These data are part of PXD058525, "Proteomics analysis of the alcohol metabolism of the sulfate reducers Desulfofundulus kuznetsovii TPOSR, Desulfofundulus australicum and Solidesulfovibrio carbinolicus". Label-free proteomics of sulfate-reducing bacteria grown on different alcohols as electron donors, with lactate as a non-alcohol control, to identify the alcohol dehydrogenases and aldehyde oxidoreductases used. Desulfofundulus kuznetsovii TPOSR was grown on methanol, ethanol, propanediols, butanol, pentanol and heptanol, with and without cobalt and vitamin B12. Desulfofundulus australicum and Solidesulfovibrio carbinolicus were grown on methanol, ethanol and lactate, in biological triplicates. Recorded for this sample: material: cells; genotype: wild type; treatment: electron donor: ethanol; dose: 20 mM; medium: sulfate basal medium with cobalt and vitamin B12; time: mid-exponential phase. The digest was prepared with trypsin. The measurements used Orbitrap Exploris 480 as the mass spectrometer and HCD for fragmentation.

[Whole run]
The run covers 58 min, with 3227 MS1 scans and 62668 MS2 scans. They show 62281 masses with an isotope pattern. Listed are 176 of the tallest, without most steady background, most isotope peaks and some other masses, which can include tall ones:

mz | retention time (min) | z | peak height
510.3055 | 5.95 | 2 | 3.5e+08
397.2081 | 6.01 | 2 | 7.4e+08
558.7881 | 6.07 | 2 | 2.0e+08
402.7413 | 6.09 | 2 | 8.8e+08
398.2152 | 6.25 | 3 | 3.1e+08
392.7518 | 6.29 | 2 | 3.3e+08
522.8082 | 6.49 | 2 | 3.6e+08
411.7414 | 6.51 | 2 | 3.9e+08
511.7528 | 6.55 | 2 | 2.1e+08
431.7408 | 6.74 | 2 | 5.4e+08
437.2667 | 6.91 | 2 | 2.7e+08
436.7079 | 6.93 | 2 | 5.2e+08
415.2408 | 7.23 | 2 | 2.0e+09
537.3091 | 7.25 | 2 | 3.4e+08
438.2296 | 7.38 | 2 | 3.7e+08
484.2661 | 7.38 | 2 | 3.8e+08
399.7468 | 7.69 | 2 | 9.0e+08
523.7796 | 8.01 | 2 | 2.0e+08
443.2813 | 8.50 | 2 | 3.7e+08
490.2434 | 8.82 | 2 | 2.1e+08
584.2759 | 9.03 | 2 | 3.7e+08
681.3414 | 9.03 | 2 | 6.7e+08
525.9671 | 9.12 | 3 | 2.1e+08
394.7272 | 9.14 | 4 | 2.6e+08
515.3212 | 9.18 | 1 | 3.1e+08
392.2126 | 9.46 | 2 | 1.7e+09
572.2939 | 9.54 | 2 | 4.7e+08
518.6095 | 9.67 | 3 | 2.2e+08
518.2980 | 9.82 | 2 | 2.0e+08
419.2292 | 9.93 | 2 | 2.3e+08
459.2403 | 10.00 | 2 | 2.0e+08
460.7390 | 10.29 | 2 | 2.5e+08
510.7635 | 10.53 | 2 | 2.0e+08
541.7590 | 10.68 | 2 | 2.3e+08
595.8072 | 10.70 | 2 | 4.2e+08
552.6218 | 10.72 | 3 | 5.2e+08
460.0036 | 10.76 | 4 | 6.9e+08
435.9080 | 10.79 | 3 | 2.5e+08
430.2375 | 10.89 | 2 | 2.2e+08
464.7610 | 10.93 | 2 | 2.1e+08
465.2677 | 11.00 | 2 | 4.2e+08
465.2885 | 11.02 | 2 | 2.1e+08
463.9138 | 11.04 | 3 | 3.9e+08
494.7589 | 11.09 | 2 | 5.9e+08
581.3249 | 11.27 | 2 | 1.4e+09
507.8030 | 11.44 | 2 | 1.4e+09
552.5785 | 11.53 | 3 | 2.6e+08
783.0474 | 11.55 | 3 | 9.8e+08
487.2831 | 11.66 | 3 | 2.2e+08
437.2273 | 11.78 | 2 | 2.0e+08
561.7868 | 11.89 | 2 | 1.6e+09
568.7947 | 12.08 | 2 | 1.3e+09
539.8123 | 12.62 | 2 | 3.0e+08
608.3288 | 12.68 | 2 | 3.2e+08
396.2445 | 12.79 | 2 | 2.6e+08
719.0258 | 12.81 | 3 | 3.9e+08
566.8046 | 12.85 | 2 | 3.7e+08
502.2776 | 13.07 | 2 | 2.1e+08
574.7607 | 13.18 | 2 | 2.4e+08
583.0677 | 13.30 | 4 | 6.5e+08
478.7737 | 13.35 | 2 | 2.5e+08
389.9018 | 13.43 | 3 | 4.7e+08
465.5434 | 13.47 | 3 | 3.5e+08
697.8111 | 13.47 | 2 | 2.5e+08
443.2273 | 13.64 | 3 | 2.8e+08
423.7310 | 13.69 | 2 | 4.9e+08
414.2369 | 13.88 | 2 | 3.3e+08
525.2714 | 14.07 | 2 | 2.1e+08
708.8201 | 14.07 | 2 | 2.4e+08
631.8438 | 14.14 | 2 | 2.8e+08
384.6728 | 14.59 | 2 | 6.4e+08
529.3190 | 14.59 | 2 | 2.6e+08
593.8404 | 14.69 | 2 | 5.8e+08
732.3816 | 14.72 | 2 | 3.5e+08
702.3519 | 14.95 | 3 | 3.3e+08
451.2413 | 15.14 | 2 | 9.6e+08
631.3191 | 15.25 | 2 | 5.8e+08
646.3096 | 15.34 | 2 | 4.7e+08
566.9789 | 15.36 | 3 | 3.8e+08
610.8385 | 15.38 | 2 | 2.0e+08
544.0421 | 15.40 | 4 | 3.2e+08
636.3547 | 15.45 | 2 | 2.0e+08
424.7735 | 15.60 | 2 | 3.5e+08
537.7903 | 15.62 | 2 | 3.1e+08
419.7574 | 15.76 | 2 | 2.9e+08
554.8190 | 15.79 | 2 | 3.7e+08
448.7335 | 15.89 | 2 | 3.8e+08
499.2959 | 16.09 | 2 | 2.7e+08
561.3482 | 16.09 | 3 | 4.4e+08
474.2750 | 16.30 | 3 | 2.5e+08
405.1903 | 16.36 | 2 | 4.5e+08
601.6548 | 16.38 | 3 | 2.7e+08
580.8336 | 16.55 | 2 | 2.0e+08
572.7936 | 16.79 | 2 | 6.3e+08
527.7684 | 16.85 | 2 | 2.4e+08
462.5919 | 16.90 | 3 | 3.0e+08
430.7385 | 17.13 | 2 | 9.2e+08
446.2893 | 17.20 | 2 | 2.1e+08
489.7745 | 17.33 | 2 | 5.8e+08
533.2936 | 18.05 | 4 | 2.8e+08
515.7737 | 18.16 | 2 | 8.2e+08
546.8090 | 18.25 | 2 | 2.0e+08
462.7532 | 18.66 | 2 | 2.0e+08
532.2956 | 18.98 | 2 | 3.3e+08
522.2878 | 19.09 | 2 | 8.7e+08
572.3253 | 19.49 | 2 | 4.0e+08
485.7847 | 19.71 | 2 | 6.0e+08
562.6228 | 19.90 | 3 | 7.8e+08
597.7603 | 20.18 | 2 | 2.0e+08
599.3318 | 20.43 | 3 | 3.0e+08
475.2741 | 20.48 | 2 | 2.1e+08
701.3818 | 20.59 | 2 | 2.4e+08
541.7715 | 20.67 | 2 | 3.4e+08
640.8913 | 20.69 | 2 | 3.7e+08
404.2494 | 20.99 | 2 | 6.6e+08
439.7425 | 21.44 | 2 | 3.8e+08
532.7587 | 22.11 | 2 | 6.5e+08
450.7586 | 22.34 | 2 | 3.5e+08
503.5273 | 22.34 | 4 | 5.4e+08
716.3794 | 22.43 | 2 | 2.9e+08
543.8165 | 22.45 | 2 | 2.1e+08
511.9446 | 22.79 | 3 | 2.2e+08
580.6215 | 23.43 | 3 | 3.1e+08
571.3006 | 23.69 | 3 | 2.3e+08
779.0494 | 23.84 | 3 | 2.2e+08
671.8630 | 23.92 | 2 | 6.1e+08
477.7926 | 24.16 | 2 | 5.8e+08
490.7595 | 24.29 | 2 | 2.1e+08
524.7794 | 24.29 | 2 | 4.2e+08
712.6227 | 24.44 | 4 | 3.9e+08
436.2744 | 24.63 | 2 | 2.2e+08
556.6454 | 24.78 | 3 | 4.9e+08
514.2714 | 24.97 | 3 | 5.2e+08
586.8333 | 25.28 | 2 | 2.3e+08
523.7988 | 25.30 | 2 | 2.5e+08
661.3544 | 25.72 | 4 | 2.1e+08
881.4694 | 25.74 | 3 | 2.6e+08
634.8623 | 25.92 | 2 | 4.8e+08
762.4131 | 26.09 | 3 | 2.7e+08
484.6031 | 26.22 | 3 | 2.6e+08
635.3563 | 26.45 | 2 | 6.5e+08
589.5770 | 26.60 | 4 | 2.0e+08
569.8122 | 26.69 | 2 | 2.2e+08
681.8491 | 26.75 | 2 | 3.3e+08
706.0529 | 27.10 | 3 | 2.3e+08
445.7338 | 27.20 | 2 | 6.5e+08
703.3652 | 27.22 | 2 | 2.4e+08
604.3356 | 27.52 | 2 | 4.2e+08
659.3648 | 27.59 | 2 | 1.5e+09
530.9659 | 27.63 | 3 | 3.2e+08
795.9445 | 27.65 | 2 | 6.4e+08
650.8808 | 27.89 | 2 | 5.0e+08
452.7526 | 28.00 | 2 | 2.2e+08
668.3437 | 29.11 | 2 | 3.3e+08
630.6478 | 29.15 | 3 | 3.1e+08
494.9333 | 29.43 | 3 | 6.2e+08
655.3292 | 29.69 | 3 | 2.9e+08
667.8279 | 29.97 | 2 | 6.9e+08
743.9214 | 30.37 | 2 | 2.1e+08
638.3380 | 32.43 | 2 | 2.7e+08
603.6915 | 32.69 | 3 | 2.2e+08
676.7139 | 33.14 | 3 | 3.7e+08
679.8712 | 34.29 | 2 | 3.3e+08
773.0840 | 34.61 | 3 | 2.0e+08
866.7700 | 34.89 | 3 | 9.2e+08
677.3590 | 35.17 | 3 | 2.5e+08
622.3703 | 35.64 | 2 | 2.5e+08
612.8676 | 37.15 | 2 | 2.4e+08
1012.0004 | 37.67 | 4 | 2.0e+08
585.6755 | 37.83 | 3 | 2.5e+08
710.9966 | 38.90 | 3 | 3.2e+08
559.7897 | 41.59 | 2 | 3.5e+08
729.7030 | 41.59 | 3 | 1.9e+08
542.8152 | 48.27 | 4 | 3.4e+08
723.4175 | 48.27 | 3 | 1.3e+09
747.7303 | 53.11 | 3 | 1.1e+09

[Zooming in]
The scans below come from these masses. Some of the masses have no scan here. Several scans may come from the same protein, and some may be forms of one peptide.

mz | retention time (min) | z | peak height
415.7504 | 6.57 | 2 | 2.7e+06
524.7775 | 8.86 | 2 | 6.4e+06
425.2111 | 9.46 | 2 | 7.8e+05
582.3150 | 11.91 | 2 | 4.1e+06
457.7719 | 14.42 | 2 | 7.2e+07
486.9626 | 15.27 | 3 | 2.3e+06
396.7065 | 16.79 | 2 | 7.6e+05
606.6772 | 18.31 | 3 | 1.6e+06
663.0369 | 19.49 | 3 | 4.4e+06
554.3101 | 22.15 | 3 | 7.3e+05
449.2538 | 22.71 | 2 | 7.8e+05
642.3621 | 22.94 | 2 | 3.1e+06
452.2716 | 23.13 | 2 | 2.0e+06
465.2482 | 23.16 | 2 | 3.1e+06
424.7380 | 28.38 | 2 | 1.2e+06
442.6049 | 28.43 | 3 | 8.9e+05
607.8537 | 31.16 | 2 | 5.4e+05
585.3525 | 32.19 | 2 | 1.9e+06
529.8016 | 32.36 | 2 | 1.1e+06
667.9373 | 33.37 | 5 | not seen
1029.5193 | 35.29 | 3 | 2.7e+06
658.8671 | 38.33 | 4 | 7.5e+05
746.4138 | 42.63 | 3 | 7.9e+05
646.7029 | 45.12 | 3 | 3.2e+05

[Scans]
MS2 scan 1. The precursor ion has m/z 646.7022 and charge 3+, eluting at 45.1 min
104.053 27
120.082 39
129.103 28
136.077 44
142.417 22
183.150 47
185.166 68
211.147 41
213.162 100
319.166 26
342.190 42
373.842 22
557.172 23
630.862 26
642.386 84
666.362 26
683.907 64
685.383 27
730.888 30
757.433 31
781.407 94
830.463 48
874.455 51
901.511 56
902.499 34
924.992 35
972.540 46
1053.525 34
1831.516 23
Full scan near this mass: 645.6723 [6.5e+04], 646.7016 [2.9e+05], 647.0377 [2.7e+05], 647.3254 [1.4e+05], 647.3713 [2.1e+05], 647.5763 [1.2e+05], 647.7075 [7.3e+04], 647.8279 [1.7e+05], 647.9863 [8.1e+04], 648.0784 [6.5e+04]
Fragment ions: 104.053 is immonium M, 129.103 is y1-H2O, 185.166 is a2, 213.162 is b2, 319.166 is y3, 342.190 is internal-LMP, 642.386 is y6, 685.383 is b6, 830.463 is y8, 901.511 is y9, 972.540 is y10
Top hit: VLMPIMPALAASTPILDGK
Estimated confidence: 0.90

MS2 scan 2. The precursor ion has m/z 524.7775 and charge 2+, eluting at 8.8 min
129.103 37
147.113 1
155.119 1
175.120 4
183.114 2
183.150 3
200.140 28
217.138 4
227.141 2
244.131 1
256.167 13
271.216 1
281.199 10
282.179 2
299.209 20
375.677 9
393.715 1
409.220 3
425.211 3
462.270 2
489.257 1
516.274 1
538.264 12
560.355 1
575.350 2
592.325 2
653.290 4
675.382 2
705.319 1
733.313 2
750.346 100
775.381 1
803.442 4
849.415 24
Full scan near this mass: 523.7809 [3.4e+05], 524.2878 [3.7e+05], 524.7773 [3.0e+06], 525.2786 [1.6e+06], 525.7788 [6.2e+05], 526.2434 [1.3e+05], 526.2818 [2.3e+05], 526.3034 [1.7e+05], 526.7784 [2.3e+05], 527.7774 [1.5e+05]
Fragment ions: 175.120 is y1, 183.114 is b2-NH3, 200.140 is b2, 271.216 is a3, 281.199 is b3-H2O, 282.179 is b3-NH3, 299.209 is b3, 375.677 is y6++, 409.220 is y3, 425.211 is y7++, 489.257 is y8++, 538.264 is y4, 653.290 is y5, 733.313 is y6-NH3, 750.346 is y6, 849.415 is y7
Top hit: AKVPDEYAR
Estimated confidence: 0.99

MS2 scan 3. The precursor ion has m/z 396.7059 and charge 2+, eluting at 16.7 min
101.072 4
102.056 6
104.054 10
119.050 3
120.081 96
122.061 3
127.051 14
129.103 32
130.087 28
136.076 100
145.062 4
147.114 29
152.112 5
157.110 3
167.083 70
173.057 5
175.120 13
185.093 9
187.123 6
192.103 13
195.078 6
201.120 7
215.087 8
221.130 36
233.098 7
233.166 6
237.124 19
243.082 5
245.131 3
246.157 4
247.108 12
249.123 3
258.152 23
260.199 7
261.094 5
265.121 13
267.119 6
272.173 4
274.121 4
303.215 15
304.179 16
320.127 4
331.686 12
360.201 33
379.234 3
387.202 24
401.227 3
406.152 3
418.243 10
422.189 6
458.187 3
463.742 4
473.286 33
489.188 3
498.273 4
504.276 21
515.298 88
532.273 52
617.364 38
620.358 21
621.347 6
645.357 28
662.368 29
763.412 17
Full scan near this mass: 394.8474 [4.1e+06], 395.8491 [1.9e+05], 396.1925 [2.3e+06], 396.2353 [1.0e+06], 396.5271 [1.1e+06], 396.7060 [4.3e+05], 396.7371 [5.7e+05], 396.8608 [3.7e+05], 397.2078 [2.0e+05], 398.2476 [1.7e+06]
Fragment ions: 120.081 is immonium F, 145.062 is a2, 157.110 is y1-H2O, 173.057 is b2, 175.120 is y1, 246.157 is y2, 320.127 is b3, 360.201 is y3, 473.286 is y4, 620.358 is y5
Top hit: GDFLNAR
Estimated confidence: 0.95
Looks chimeric with: EMYTFPDRK/3 at m/z 396.19, with 147.114 is y1, 261.094 is b2, 303.215 is y2, 418.243 is y3, 515.298 is y4, 662.368 is y5, 763.412 is y6

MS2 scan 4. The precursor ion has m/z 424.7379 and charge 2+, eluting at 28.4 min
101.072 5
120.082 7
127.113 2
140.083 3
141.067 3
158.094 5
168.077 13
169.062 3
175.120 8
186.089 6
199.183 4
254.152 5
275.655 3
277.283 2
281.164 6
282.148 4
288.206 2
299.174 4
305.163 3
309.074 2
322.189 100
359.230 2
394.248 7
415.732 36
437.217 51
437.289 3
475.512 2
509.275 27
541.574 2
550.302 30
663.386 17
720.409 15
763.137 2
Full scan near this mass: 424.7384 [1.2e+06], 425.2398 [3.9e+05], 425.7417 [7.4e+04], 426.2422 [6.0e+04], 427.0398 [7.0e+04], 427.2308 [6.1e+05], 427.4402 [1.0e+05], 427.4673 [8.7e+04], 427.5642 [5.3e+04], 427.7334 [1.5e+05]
Fragment ions: 101.072 is a1, 120.082 is immonium F, 158.094 is a2, 168.077 is b2-H2O, 169.062 is b2-NH3, 175.120 is y1, 186.089 is b2, 275.655 is y4++, 281.164 is b3-H2O, 282.148 is b3-NH3, 299.174 is b3, 305.163 is y2-NH3, 322.189 is y2, 394.248 is b4-H2O, 415.732 is prec-H2O++, 437.217 is y3, 509.275 is b5-H2O, 550.302 is y4, 663.386 is y5, 720.409 is y6
Top hit: QGLLDFR
Estimated confidence: 0.99

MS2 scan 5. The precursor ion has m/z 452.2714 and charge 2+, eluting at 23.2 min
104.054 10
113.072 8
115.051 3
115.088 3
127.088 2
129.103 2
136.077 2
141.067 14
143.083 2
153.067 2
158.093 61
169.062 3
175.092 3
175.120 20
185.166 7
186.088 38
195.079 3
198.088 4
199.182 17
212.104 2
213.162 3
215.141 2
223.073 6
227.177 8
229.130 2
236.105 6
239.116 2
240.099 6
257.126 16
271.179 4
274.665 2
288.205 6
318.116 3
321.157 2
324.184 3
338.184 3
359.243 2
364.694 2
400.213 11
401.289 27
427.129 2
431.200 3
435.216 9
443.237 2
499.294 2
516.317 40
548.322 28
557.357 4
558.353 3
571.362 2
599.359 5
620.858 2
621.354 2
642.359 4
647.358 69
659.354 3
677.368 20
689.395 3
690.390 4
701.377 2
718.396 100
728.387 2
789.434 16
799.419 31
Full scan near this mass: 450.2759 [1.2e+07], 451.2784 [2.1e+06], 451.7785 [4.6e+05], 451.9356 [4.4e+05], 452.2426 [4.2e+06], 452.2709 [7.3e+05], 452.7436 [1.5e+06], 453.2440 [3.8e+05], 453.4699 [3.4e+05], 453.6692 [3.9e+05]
Fragment ions: 136.077 is immonium Y, 158.093 is y1-NH3, 175.120 is y1, 199.182 is a2, 227.177 is b2, 274.665 is y4++, 321.157 is y2-NH3, 338.184 is y2, 548.322 is y4, 659.354 is y5-H2O, 677.368 is y5
Top hit: ILEPLYR
Estimated confidence: 0.80
Also possible: something unlisted [0.20]
Looks chimeric with: NAAMDILR/2 at m/z 452.24, with 186.088 is b2, 257.126 is b3, 288.205 is y2, 401.289 is y3, 516.317 is y4, 647.358 is y5, 718.396 is y6, 789.434 is y7

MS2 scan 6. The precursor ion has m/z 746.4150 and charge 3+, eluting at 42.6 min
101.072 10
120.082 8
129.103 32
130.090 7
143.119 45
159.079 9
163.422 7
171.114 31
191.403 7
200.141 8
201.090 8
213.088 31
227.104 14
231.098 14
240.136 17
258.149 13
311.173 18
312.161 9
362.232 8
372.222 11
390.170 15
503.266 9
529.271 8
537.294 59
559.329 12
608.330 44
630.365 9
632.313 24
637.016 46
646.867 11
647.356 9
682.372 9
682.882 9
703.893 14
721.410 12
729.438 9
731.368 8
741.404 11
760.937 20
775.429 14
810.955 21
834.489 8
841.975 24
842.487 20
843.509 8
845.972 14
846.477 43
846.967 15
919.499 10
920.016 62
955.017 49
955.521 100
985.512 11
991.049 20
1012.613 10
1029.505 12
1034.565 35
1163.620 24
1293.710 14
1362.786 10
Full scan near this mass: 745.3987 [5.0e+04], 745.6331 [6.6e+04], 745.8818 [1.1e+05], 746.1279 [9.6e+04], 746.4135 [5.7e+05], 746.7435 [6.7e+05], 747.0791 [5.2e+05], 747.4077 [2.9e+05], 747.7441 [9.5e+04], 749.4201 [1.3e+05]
Fragment ions: 120.082 is immonium F, 143.119 is a2, 171.114 is b2, 240.136 is b3-H2O, 258.149 is b3, 311.173 is b4-H2O, 529.271 is b6-H2O, 537.294 is y5, 608.330 is y6, 721.410 is y7, 834.489 is y8, 841.975 is b18-H2O++, 845.972 is y17++, 919.499 is y18++, 955.017 is y19++, 955.521 is y19++ 13C, 1163.620 is y11
Top hit: GLSAAFAASVAKAEELLAPHGAR
Estimated confidence: 0.90

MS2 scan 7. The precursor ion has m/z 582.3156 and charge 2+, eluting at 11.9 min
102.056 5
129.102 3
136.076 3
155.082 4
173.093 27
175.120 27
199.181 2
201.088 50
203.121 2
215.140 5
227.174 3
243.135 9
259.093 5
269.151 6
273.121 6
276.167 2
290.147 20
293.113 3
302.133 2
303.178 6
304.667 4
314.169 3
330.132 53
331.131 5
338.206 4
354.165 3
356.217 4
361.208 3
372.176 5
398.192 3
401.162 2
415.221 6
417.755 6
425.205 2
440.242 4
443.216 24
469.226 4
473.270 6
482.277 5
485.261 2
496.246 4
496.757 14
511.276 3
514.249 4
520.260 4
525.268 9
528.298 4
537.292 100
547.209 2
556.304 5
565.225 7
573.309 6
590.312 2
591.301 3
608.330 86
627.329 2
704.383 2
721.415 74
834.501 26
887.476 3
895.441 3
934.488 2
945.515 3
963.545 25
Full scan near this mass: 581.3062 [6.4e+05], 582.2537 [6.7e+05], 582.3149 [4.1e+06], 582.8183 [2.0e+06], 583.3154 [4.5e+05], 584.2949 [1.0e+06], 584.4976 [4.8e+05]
Compared with scan 6, the neutral mass is about 1073.61 Da lighter. The peaks in common include scan 6's y5, y6, y7 and y8.
Fragment ions: 102.056 is immonium E, 173.093 is a2, 175.120 is y1, 201.088 is b2, 215.140 is internal-EL-CO, 243.135 is internal-EL, 259.093 is internal-EE, 269.151 is y5++, 302.133 is a3, 303.178 is y3, 304.667 is y6++, 330.132 is b3, 361.208 is y7++, 372.176 is internal-EEL, 415.221 is a4, 417.755 is y8++, 425.205 is b4-H2O, 440.242 is y4, 443.216 is b4, 473.270 is y9-H2O++, 482.277 is y9++, 485.261 is internal-EELL, 520.260 is y5-NH3, 537.292 is y5, 556.304 is b5, 573.309 is prec-H2O++, 591.301 is y6-NH3, 608.330 is y6, 627.329 is b6, 704.383 is y7-NH3, 721.415 is y7, 834.501 is y8, 963.545 is y9
Top hit: AEELLAPHGAR
Estimated confidence: 0.99

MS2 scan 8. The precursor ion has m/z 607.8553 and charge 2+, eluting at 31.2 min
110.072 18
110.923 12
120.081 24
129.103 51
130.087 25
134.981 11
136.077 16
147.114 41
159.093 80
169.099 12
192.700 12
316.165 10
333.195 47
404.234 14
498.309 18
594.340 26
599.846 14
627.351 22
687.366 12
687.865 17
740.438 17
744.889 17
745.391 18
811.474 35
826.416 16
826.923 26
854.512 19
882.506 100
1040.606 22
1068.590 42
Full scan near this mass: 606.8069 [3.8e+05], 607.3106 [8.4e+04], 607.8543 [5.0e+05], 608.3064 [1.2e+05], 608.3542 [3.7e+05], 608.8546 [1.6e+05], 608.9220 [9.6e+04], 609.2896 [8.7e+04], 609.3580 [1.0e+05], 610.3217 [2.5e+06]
Fragment ions: 129.103 is y1-H2O, 130.087 is y1-NH3, 147.114 is y1, 159.093 is immonium W, 316.165 is y2-NH3, 333.195 is y2, 404.234 is y3, 498.309 is b4, 627.351 is b5, 740.438 is b6, 811.474 is b7, 854.512 is a8, 882.506 is b8, 1068.590 is b9
Top hit: RLLDELAAWK
Estimated confidence: 0.99

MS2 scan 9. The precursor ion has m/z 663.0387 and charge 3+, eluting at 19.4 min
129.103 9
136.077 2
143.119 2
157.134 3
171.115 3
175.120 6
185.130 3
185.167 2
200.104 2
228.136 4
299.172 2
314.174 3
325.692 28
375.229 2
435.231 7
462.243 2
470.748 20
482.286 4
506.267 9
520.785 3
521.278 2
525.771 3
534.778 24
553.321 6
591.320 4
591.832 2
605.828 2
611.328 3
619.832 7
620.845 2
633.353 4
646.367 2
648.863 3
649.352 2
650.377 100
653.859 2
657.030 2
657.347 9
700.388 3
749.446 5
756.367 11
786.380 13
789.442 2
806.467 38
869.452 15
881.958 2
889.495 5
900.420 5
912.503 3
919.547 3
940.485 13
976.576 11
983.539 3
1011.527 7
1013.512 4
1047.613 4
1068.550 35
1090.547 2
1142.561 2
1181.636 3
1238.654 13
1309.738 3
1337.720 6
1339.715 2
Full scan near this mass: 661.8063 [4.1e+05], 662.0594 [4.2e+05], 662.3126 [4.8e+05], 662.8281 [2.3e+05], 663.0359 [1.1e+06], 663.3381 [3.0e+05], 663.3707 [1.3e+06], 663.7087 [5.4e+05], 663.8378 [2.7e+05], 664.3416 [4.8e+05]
Fragment ions: 143.119 is internal-GL-CO, 171.115 is internal-GL, 175.120 is y1, 200.104 is internal-AAG, 228.136 is internal-GLG, 299.172 is internal-AGLG, 325.692 is y6++, 375.229 is y7++, 435.231 is b8++, 470.748 is b9++, 482.286 is y4, 506.267 is b10++, 525.771 is b11-H2O++, 534.778 is b11++, 553.321 is y5, 591.320 is b12++, 619.832 is b13++, 633.353 is y6-NH3, 650.377 is y6, 657.030 is prec-H2O+++, 749.446 is y7, 756.367 is b7, 789.442 is y8-NH3, 806.467 is y8, 869.452 is b8, 919.547 is y9, 940.485 is b9, 976.576 is y10, 1011.527 is b10, 1047.613 is y11, 1068.550 is b11, 1181.636 is b12, 1238.654 is b13, 1309.738 is a14, 1337.720 is b14
Top hit: RPQTESGLAAGLGVPAAHVR
Estimated confidence: 0.99
Looks chimeric with: ALELNPDQAEAR/2 at m/z 663.84, with 185.130 is b2, 314.174 is b3, 786.380 is y7, 900.420 is y8, 1013.512 is y9

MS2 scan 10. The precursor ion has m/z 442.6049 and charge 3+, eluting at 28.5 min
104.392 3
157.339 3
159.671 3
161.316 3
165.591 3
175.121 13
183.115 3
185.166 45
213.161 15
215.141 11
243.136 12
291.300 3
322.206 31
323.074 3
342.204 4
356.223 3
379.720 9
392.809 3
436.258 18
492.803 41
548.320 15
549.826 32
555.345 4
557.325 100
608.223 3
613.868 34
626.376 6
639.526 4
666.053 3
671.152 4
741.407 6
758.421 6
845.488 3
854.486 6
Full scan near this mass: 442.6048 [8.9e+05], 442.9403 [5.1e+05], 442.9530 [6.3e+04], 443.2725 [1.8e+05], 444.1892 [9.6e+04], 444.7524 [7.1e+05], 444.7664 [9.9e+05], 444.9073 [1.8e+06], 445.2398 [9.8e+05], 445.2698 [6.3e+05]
Fragment ions: 175.121 is y1, 185.166 is a2, 213.161 is b2, 215.141 is internal-LE-CO, 243.136 is internal-LE, 322.206 is y6++, 342.204 is b3, 356.223 is internal-LEL, 379.720 is y7++, 436.258 is y8++, 492.803 is y9++, 548.320 is y10-H2O++, 555.345 is y5-NH3, 557.325 is y10++, 613.868 is y11++, 626.376 is y6-NH3, 741.407 is y7-NH3, 854.486 is y8-NH3
Top hit: VLELLDAAVARR
Estimated confidence: 0.99

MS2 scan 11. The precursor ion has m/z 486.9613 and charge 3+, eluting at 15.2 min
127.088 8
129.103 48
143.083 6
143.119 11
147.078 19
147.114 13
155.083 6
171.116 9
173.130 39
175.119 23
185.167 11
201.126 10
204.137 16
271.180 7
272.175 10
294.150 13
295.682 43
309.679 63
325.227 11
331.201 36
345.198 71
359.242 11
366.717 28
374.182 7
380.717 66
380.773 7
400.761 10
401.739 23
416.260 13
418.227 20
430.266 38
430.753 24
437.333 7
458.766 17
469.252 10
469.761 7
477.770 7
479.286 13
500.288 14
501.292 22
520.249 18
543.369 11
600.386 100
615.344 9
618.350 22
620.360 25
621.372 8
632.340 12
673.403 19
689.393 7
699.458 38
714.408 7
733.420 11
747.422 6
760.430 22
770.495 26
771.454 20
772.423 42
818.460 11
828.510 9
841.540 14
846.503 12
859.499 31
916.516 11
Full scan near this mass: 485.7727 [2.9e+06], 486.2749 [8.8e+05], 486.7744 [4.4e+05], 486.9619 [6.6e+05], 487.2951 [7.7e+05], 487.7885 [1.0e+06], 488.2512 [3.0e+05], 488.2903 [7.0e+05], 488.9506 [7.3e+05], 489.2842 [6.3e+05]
Fragment ions: 143.083 is internal-AA, 143.119 is internal-AV-CO, 171.116 is internal-AV, 175.119 is y1, 271.180 is y2-NH3, 309.679 is b5++, 345.198 is b6++, 359.242 is y3, 380.717 is b7++, 458.766 is b9++, 543.369 is y5, 600.386 is y6, 618.350 is b5, 673.403 is y13++, 689.393 is b6, 699.458 is y7, 760.430 is b7, 770.495 is y8, 841.540 is y9, 859.499 is b8, 916.516 is b9
Top hit: LNRPHAAVGLAAIR
Estimated confidence: 0.99

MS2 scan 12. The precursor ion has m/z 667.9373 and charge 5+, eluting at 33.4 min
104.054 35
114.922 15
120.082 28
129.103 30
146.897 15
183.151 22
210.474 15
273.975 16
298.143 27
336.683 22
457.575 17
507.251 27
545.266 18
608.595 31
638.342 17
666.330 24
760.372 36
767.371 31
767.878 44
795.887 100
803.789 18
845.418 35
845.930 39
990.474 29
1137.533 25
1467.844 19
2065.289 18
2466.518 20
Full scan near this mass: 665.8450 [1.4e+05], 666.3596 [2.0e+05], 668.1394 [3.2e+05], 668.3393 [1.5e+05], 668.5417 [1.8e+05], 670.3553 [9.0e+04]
Fragment ions: 104.054 is immonium M, 120.082 is immonium F, 298.143 is internal-PEA, 507.251 is b14+++, 666.330 is b12++, 760.372 is b14++, 767.371 is y13++, 767.878 is y13++ 13C, 795.887 is b15++, 845.418 is b16++, 990.474 is y8, 1137.533 is y9
Top hit: HYAHNADRVPAVMGAVIPEAVFSIDEYHAR
Estimated confidence: 0.60
Also possible: something unlisted [0.40]

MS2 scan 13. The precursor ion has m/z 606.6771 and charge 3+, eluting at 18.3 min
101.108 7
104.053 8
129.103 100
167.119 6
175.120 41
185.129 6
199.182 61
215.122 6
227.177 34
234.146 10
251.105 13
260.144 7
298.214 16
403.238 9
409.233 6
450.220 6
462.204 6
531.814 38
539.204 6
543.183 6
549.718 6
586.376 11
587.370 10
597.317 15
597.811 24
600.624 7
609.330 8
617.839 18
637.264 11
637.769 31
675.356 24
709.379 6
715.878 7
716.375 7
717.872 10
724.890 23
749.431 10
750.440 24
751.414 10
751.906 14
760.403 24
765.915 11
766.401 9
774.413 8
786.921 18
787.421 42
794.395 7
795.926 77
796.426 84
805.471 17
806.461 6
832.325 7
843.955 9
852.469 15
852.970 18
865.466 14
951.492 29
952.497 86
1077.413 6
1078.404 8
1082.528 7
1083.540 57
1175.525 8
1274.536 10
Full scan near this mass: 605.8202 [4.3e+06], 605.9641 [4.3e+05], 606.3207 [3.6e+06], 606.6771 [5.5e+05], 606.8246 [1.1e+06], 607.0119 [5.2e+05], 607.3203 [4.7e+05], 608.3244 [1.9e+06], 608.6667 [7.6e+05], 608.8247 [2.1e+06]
Fragment ions: 175.120 is y1, 199.182 is a2, 227.177 is b2, 298.214 is b3, 531.814 is y8++, 609.330 is y10-NH3++, 617.839 is y10++, 675.356 is y11++, 715.878 is y12-H2O++, 716.375 is y12-NH3++, 724.890 is y12++, 760.403 is y13++, 786.921 is y14-H2O++, 787.421 is y14-H2O++ 13C, 795.926 is y14++, 796.426 is y14++ 13C, 843.955 is y15-NH3++, 852.469 is y15++, 852.970 is y15++ 13C
Top hit: ILAAVDGDYRPTTIRR as its M+1 isotope
Estimated confidence: 0.99

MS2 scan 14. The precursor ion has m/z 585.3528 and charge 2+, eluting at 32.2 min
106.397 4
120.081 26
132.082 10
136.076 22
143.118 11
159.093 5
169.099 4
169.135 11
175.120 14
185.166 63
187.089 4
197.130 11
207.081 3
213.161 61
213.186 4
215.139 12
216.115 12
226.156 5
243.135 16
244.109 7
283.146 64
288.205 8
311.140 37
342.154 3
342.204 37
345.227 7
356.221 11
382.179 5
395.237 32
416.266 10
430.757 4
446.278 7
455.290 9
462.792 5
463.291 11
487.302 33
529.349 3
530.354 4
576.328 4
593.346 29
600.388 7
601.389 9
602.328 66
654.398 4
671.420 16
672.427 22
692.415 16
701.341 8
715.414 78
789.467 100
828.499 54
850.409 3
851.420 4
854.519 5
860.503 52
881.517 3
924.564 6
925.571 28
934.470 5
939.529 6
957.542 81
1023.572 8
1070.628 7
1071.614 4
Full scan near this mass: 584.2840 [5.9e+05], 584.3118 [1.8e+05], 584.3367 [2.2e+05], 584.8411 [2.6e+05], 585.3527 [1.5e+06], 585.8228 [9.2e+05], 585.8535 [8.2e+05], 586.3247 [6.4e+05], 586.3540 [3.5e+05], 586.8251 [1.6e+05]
Against scan 10, this peptide measures about 156.10 Da lighter. Shared peaks include scan 10's b2, b3 and y1.
Fragment ions: 175.120 is y1, 185.166 is a2, 213.161 is b2, 215.139 is internal-LE-CO, 243.135 is internal-LE, 342.204 is b3, 345.227 is y3, 356.221 is internal-LEL, 416.266 is y4, 455.290 is b4, 487.302 is y5, 602.328 is y6, 715.414 is y7, 828.499 is y8, 939.529 is y9-H2O, 957.542 is y9, 1070.628 is y10
Top hit: VLELLDAAVAR
Estimated confidence: 0.99
Looks chimeric with: FYAPVFTGIR/2 at m/z 585.82, with 288.205 is y2, 311.140 is b2, 382.179 is b3, 446.278 is y4, 593.346 is y5, 692.415 is y6, 789.467 is y7, 860.503 is y8, 1023.572 is y9

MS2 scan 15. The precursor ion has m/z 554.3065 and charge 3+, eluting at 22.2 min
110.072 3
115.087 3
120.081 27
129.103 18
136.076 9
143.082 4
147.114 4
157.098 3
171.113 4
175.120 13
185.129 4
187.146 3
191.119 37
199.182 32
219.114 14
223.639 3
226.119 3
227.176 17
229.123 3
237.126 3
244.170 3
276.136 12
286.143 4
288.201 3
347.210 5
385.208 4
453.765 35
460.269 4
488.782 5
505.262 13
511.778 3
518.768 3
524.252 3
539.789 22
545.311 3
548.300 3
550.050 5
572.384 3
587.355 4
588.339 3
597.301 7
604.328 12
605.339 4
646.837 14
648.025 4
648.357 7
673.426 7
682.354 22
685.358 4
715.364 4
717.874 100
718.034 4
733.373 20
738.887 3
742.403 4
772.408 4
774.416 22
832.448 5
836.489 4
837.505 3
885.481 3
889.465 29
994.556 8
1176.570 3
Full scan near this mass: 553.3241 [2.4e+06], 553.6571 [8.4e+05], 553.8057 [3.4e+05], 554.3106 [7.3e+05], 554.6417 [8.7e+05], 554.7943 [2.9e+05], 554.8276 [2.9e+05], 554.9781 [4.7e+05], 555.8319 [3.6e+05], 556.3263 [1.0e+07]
Fragment ions: 115.087 is internal-AA-CO, 136.076 is immonium Y, 143.082 is internal-AA, 171.113 is internal-AV, 175.120 is y1, 185.129 is internal-LA, 199.182 is a2, 227.176 is b2, 286.143 is internal-AVD, 288.201 is y2, 453.765 is y7++, 539.789 is y9++, 548.300 is prec-H2O+++, 587.355 is y5, 597.301 is y10++, 646.837 is y11++, 682.354 is y12++, 717.874 is y13++, 774.416 is y14++, 1176.570 is y10-NH3
Top hit: ILAAVDGDYRPTTIR
Estimated confidence: 0.99

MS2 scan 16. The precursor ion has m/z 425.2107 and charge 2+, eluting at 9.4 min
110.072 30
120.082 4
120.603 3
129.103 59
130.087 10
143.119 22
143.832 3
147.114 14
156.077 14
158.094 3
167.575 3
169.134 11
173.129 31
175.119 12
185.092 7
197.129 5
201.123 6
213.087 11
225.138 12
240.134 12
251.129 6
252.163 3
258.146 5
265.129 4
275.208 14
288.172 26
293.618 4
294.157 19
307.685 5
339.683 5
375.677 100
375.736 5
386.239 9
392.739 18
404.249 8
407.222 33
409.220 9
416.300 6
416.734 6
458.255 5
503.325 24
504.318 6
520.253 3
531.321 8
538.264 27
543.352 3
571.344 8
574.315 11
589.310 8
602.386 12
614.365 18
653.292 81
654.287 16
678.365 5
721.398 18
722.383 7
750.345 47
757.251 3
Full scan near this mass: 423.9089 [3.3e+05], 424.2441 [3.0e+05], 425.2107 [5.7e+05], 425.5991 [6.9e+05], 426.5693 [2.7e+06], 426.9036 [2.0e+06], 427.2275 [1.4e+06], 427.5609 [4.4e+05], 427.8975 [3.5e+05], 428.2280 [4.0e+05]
Against scan 2, the neutral mass is about 199.13 Da lighter. Shared peaks include scan 2's y1, y3, y4, y5, y6 and y6++.
Fragment ions: 158.094 is y1-NH3, 169.134 is a2, 175.119 is y1, 197.129 is b2, 375.677 is y6++, 409.220 is y3, 520.253 is y4-H2O, 538.264 is y4, 653.292 is y5, 750.345 is y6
Top hit: VPDEYAR
Estimated confidence: 0.99

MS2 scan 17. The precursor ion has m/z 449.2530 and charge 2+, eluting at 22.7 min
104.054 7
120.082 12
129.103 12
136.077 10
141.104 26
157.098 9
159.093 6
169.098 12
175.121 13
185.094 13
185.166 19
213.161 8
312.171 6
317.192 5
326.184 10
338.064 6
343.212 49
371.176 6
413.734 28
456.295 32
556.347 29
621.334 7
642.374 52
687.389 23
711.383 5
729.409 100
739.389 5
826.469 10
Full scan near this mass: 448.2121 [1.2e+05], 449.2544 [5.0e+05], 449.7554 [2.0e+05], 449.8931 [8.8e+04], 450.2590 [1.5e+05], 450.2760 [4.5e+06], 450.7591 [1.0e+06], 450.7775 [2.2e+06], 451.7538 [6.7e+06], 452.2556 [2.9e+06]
Fragment ions: 141.104 is a2, 157.098 is internal-PS-CO, 159.093 is immonium W, 169.098 is b2, 175.121 is y1, 185.094 is internal-PS, 326.184 is y3-NH3, 343.212 is y3, 371.176 is internal-PSW, 413.734 is y7++, 456.295 is y4, 642.374 is y5, 729.409 is y6, 826.469 is y7
Top hit: APSWIPAR
Estimated confidence: 0.99

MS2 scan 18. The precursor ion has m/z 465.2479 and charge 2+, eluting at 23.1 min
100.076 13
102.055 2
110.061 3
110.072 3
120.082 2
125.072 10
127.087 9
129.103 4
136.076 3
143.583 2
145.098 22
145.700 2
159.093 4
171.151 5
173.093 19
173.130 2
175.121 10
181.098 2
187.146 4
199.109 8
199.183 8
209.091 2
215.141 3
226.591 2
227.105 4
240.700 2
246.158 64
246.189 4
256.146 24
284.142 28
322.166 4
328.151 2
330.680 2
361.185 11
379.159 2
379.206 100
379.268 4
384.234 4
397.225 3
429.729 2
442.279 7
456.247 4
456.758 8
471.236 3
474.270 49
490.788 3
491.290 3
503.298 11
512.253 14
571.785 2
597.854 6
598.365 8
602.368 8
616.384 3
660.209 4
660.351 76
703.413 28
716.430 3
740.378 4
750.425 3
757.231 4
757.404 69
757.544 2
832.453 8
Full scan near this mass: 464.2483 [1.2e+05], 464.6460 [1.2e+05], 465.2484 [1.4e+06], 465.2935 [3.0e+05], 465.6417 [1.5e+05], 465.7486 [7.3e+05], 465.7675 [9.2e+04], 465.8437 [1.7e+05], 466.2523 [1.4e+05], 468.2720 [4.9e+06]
Fragment ions: 145.098 is a2, 159.093 is immonium W, 173.093 is b2, 175.121 is y1, 181.098 is internal-TP-H2O, 199.109 is internal-TP, 246.158 is y2, 256.146 is internal-PW-CO, 284.142 is internal-PW, 322.166 is y5-NH3++, 330.680 is y5++, 361.185 is y3, 379.206 is y6++, 397.225 is internal-PWL, 429.729 is y7++, 456.247 is prec-H2O++, 474.270 is y4, 512.253 is internal-PWLD, 660.351 is y5, 740.378 is y6-NH3, 757.404 is y6
Top hit: ATPWLDAR
Estimated confidence: 0.99

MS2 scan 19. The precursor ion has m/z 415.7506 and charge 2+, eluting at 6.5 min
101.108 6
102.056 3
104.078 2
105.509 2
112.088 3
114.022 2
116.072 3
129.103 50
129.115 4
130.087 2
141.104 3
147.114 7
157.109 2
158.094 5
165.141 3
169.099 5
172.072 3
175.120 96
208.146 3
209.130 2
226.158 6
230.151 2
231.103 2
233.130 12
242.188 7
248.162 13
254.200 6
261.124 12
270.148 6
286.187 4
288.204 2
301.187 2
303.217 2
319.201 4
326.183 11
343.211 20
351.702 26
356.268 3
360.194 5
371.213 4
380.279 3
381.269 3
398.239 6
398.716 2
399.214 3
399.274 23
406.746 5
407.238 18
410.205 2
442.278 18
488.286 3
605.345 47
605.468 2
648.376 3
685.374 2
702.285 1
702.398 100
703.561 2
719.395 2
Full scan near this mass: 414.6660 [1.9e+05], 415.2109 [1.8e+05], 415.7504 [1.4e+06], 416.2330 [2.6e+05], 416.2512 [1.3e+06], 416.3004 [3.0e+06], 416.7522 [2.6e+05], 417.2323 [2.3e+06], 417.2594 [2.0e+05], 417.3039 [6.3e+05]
Fragment ions: 101.108 is a1, 112.088 is immonium R-NH3, 129.115 is immonium R, 141.104 is internal-PA-CO, 157.109 is y1-H2O, 158.094 is y1-NH3, 169.099 is internal-PA, 175.120 is y1, 208.146 is b2-H2O, 209.130 is b2-NH3, 226.158 is b2, 233.130 is internal-PY-CO, 261.124 is internal-PY, 326.183 is y3-NH3, 343.211 is y3, 351.702 is y6++, 360.194 is internal-PYV, 371.213 is b3-H2O, 406.746 is prec-H2O++, 407.238 is prec-NH3++, 442.278 is y4, 488.286 is b4, 605.345 is y5, 685.374 is y6-NH3, 702.398 is y6
Top hit: KPYVPAR
Estimated confidence: 0.99

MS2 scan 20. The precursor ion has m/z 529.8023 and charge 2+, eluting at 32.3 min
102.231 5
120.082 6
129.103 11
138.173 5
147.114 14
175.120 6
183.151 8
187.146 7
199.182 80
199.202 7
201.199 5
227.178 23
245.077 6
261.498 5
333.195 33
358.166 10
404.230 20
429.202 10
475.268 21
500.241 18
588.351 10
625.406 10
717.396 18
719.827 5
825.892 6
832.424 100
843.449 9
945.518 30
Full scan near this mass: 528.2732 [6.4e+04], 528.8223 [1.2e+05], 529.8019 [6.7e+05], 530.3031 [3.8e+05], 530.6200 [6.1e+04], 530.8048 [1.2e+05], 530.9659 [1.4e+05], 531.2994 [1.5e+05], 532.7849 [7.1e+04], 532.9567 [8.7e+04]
Compared with scan 8, this peptide measures about 156.11 Da lighter. The peaks in common include scan 8's y1, y2 and y3.
Fragment ions: 129.103 is y1-H2O, 147.114 is y1, 199.182 is a2, 227.178 is b2, 245.077 is internal-DE, 333.195 is y2, 358.166 is internal-LDE, 404.230 is y3, 429.202 is internal-DELA, 475.268 is y4, 588.351 is y5, 717.396 is y6, 832.424 is y7, 945.518 is y8
Top hit: LLDELAAWK
Estimated confidence: 0.99

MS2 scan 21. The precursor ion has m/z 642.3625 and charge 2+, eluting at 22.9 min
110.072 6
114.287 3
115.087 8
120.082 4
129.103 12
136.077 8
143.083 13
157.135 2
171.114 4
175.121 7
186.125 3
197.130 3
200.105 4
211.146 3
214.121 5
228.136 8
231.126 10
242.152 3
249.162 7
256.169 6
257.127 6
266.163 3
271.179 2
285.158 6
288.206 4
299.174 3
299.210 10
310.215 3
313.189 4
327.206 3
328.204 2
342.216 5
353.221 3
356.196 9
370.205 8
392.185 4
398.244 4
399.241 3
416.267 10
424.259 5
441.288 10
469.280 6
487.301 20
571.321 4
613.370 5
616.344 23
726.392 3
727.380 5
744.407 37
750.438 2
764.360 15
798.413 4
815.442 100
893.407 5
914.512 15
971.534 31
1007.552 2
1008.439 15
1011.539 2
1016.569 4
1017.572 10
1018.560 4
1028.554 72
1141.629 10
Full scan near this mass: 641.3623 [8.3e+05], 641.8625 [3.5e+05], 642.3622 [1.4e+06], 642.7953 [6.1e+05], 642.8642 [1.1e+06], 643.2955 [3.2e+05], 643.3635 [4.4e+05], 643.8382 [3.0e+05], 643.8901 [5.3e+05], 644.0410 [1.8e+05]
Fragment ions: 115.087 is a2, 143.083 is b2, 171.114 is internal-LG, 175.121 is y1, 200.105 is internal-AQ, 214.121 is internal-GGV, 228.136 is internal-LGG, 242.152 is internal-ALG, 256.169 is b3, 271.179 is y2-NH3, 285.158 is internal-GGVA, 288.206 is y2, 299.174 is internal-VAQ, 313.189 is b4, 327.206 is internal-LGGV, 342.216 is y3-NH3, 356.196 is internal-GVAQ, 370.205 is b5, 399.241 is y4-NH3, 416.267 is y4, 441.288 is a6, 469.280 is b6, 487.301 is y5, 571.321 is y12++, 616.344 is y6, 726.392 is y7-H2O, 727.380 is y7-NH3, 744.407 is y7, 798.413 is y8-NH3, 815.442 is y8, 914.512 is y9, 971.534 is y10, 1011.539 is y11-NH3, 1028.554 is y11, 1141.629 is y12
Top hit: AALGGVAQEAGALR
Estimated confidence: 0.99
Looks chimeric with: LYDEPFESER/2 at m/z 642.79, with 392.185 is b3, 764.360 is y6, 893.407 is y7, 1008.439 is y8

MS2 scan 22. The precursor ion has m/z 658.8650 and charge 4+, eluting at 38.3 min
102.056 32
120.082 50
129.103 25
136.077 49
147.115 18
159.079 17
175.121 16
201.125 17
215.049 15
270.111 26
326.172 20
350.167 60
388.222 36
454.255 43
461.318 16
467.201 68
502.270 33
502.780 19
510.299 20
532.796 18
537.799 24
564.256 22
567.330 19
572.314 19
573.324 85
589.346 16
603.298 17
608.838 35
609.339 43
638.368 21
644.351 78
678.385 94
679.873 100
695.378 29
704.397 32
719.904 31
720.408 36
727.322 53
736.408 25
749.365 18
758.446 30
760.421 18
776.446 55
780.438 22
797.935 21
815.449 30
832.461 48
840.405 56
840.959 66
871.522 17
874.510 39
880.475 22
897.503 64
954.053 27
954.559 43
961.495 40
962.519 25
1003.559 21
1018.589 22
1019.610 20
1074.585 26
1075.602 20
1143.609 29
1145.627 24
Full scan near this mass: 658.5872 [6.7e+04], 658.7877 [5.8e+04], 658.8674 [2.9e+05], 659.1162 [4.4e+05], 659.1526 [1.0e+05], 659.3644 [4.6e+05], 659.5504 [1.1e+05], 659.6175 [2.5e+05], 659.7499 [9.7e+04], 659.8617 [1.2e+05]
Fragment ions: 102.056 is immonium E, 175.121 is y1, 326.172 is internal-PVE, 454.255 is y4, 510.299 is b5, 537.799 is y9++, 567.330 is y5, 573.324 is y10++, 589.346 is b6-H2O, 608.838 is y11++, 609.339 is y11++ 13C, 644.351 is y12++, 678.385 is b7, 679.873 is y13++, 704.397 is y6, 736.408 is y14++, 815.449 is y16++, 832.461 is y7, 874.510 is b9, 961.495 is y8, 1003.559 is b10, 1074.585 is b11, 1143.609 is b12-H2O, 1145.627 is y10
Top hit: LPLGEPAPVEASLAAAAIEQHIAAHR
Estimated confidence: 0.99
Looks chimeric with: SHQNPYIIELYEKFLGKPLSEK/4 at m/z 659.11, with 147.115 is y1, 467.201 is b4, 564.256 is b5, 727.322 is b6, 758.446 is y7, 840.405 is b7

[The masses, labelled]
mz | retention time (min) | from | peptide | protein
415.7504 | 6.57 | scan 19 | KPYVPAR | Radical SAM protein (A0A4P6HJ54)
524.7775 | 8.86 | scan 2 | AKVPDEYAR | Glutamate--cysteine ligase (A0A4P6I1N4)
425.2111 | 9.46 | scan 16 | VPDEYAR | Glutamate--cysteine ligase (A0A4P6I1N4)
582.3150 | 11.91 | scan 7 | AEELLAPHGAR | Glutamate--cysteine ligase (A0A4P6I1N4)
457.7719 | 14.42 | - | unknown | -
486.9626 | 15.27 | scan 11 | LNRPHAAVGLAAIR | Radical SAM protein (A0A4P6HJ54)
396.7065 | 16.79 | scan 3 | GDFLNAR | Glutamate--cysteine ligase (A0A4P6I1N4)
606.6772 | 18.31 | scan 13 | ILAAVDGDYRPTTIRR as its M+1 isotope | Glutamate--cysteine ligase (A0A4P6I1N4)
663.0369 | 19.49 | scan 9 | RPQTESGLAAGLGVPAAHVR | Radical SAM protein (A0A4P6HJ54)
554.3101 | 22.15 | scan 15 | ILAAVDGDYRPTTIR | Glutamate--cysteine ligase (A0A4P6I1N4)
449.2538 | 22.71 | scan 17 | APSWIPAR | Glutamate--cysteine ligase (A0A4P6I1N4)
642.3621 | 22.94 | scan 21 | AALGGVAQEAGALR | Radical SAM protein (A0A4P6HJ54)
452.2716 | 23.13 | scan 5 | ILEPLYR (uncertain) | Glutamate--cysteine ligase (A0A4P6I1N4), if the peptide is right
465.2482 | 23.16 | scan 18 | ATPWLDAR | Glutamate--cysteine ligase (A0A4P6I1N4)
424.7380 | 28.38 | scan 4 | QGLLDFR | Radical SAM protein (A0A4P6HJ54)
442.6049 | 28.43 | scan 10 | VLELLDAAVARR | asnB
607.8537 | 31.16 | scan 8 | RLLDELAAWK | Radical SAM protein (A0A4P6HJ54)
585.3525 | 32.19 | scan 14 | VLELLDAAVAR | asnB
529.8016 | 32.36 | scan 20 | LLDELAAWK | Radical SAM protein (A0A4P6HJ54)
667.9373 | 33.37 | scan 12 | HYAHNADRVPAVMGAVIPEAVFSIDEYHAR (uncertain) | Glutamate--cysteine ligase (A0A4P6I1N4), if the peptide is right
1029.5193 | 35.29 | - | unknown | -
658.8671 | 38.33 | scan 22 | LPLGEPAPVEASLAAAAIEQHIAAHR | asnB
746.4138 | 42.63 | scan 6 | GLSAAFAASVAKAEELLAPHGAR | Glutamate--cysteine ligase (A0A4P6I1N4)
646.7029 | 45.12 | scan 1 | VLMPIMPALAASTPILDGK | Glutamate--cysteine ligase (A0A4P6I1N4)

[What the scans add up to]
- Scans 1, 2, 3, 6, 7, 13, 15, 16, 17 and 18: 10 peptides of Glutamate--cysteine ligase (C3Y92_10885, A0A4P6I1N4, Solidesulfovibrio carbinolicus). These scans cover residues 76-98, 166-192, 244-250, 322-330, 336-343 and 380-395 of its 421 residues. Scans 5 and 12 may belong here too.
- Scans 4, 8, 9, 11, 19, 20 and 21: 7 peptides of Radical SAM protein (C3Y92_07695, A0A4P6HJ54, Solidesulfovibrio carbinolicus). These scans cover residues 59-75, 154-174, 240-253 and 282-301 of its 329 residues.
- Scans 10, 14 and 22: 3 peptides of asparagine synthase (glutamine-hydrolyzing) (asnB, A0A4P6HJP7, Solidesulfovibrio carbinolicus). These scans cover residues 244-255 and 571-596 of its 624 residues.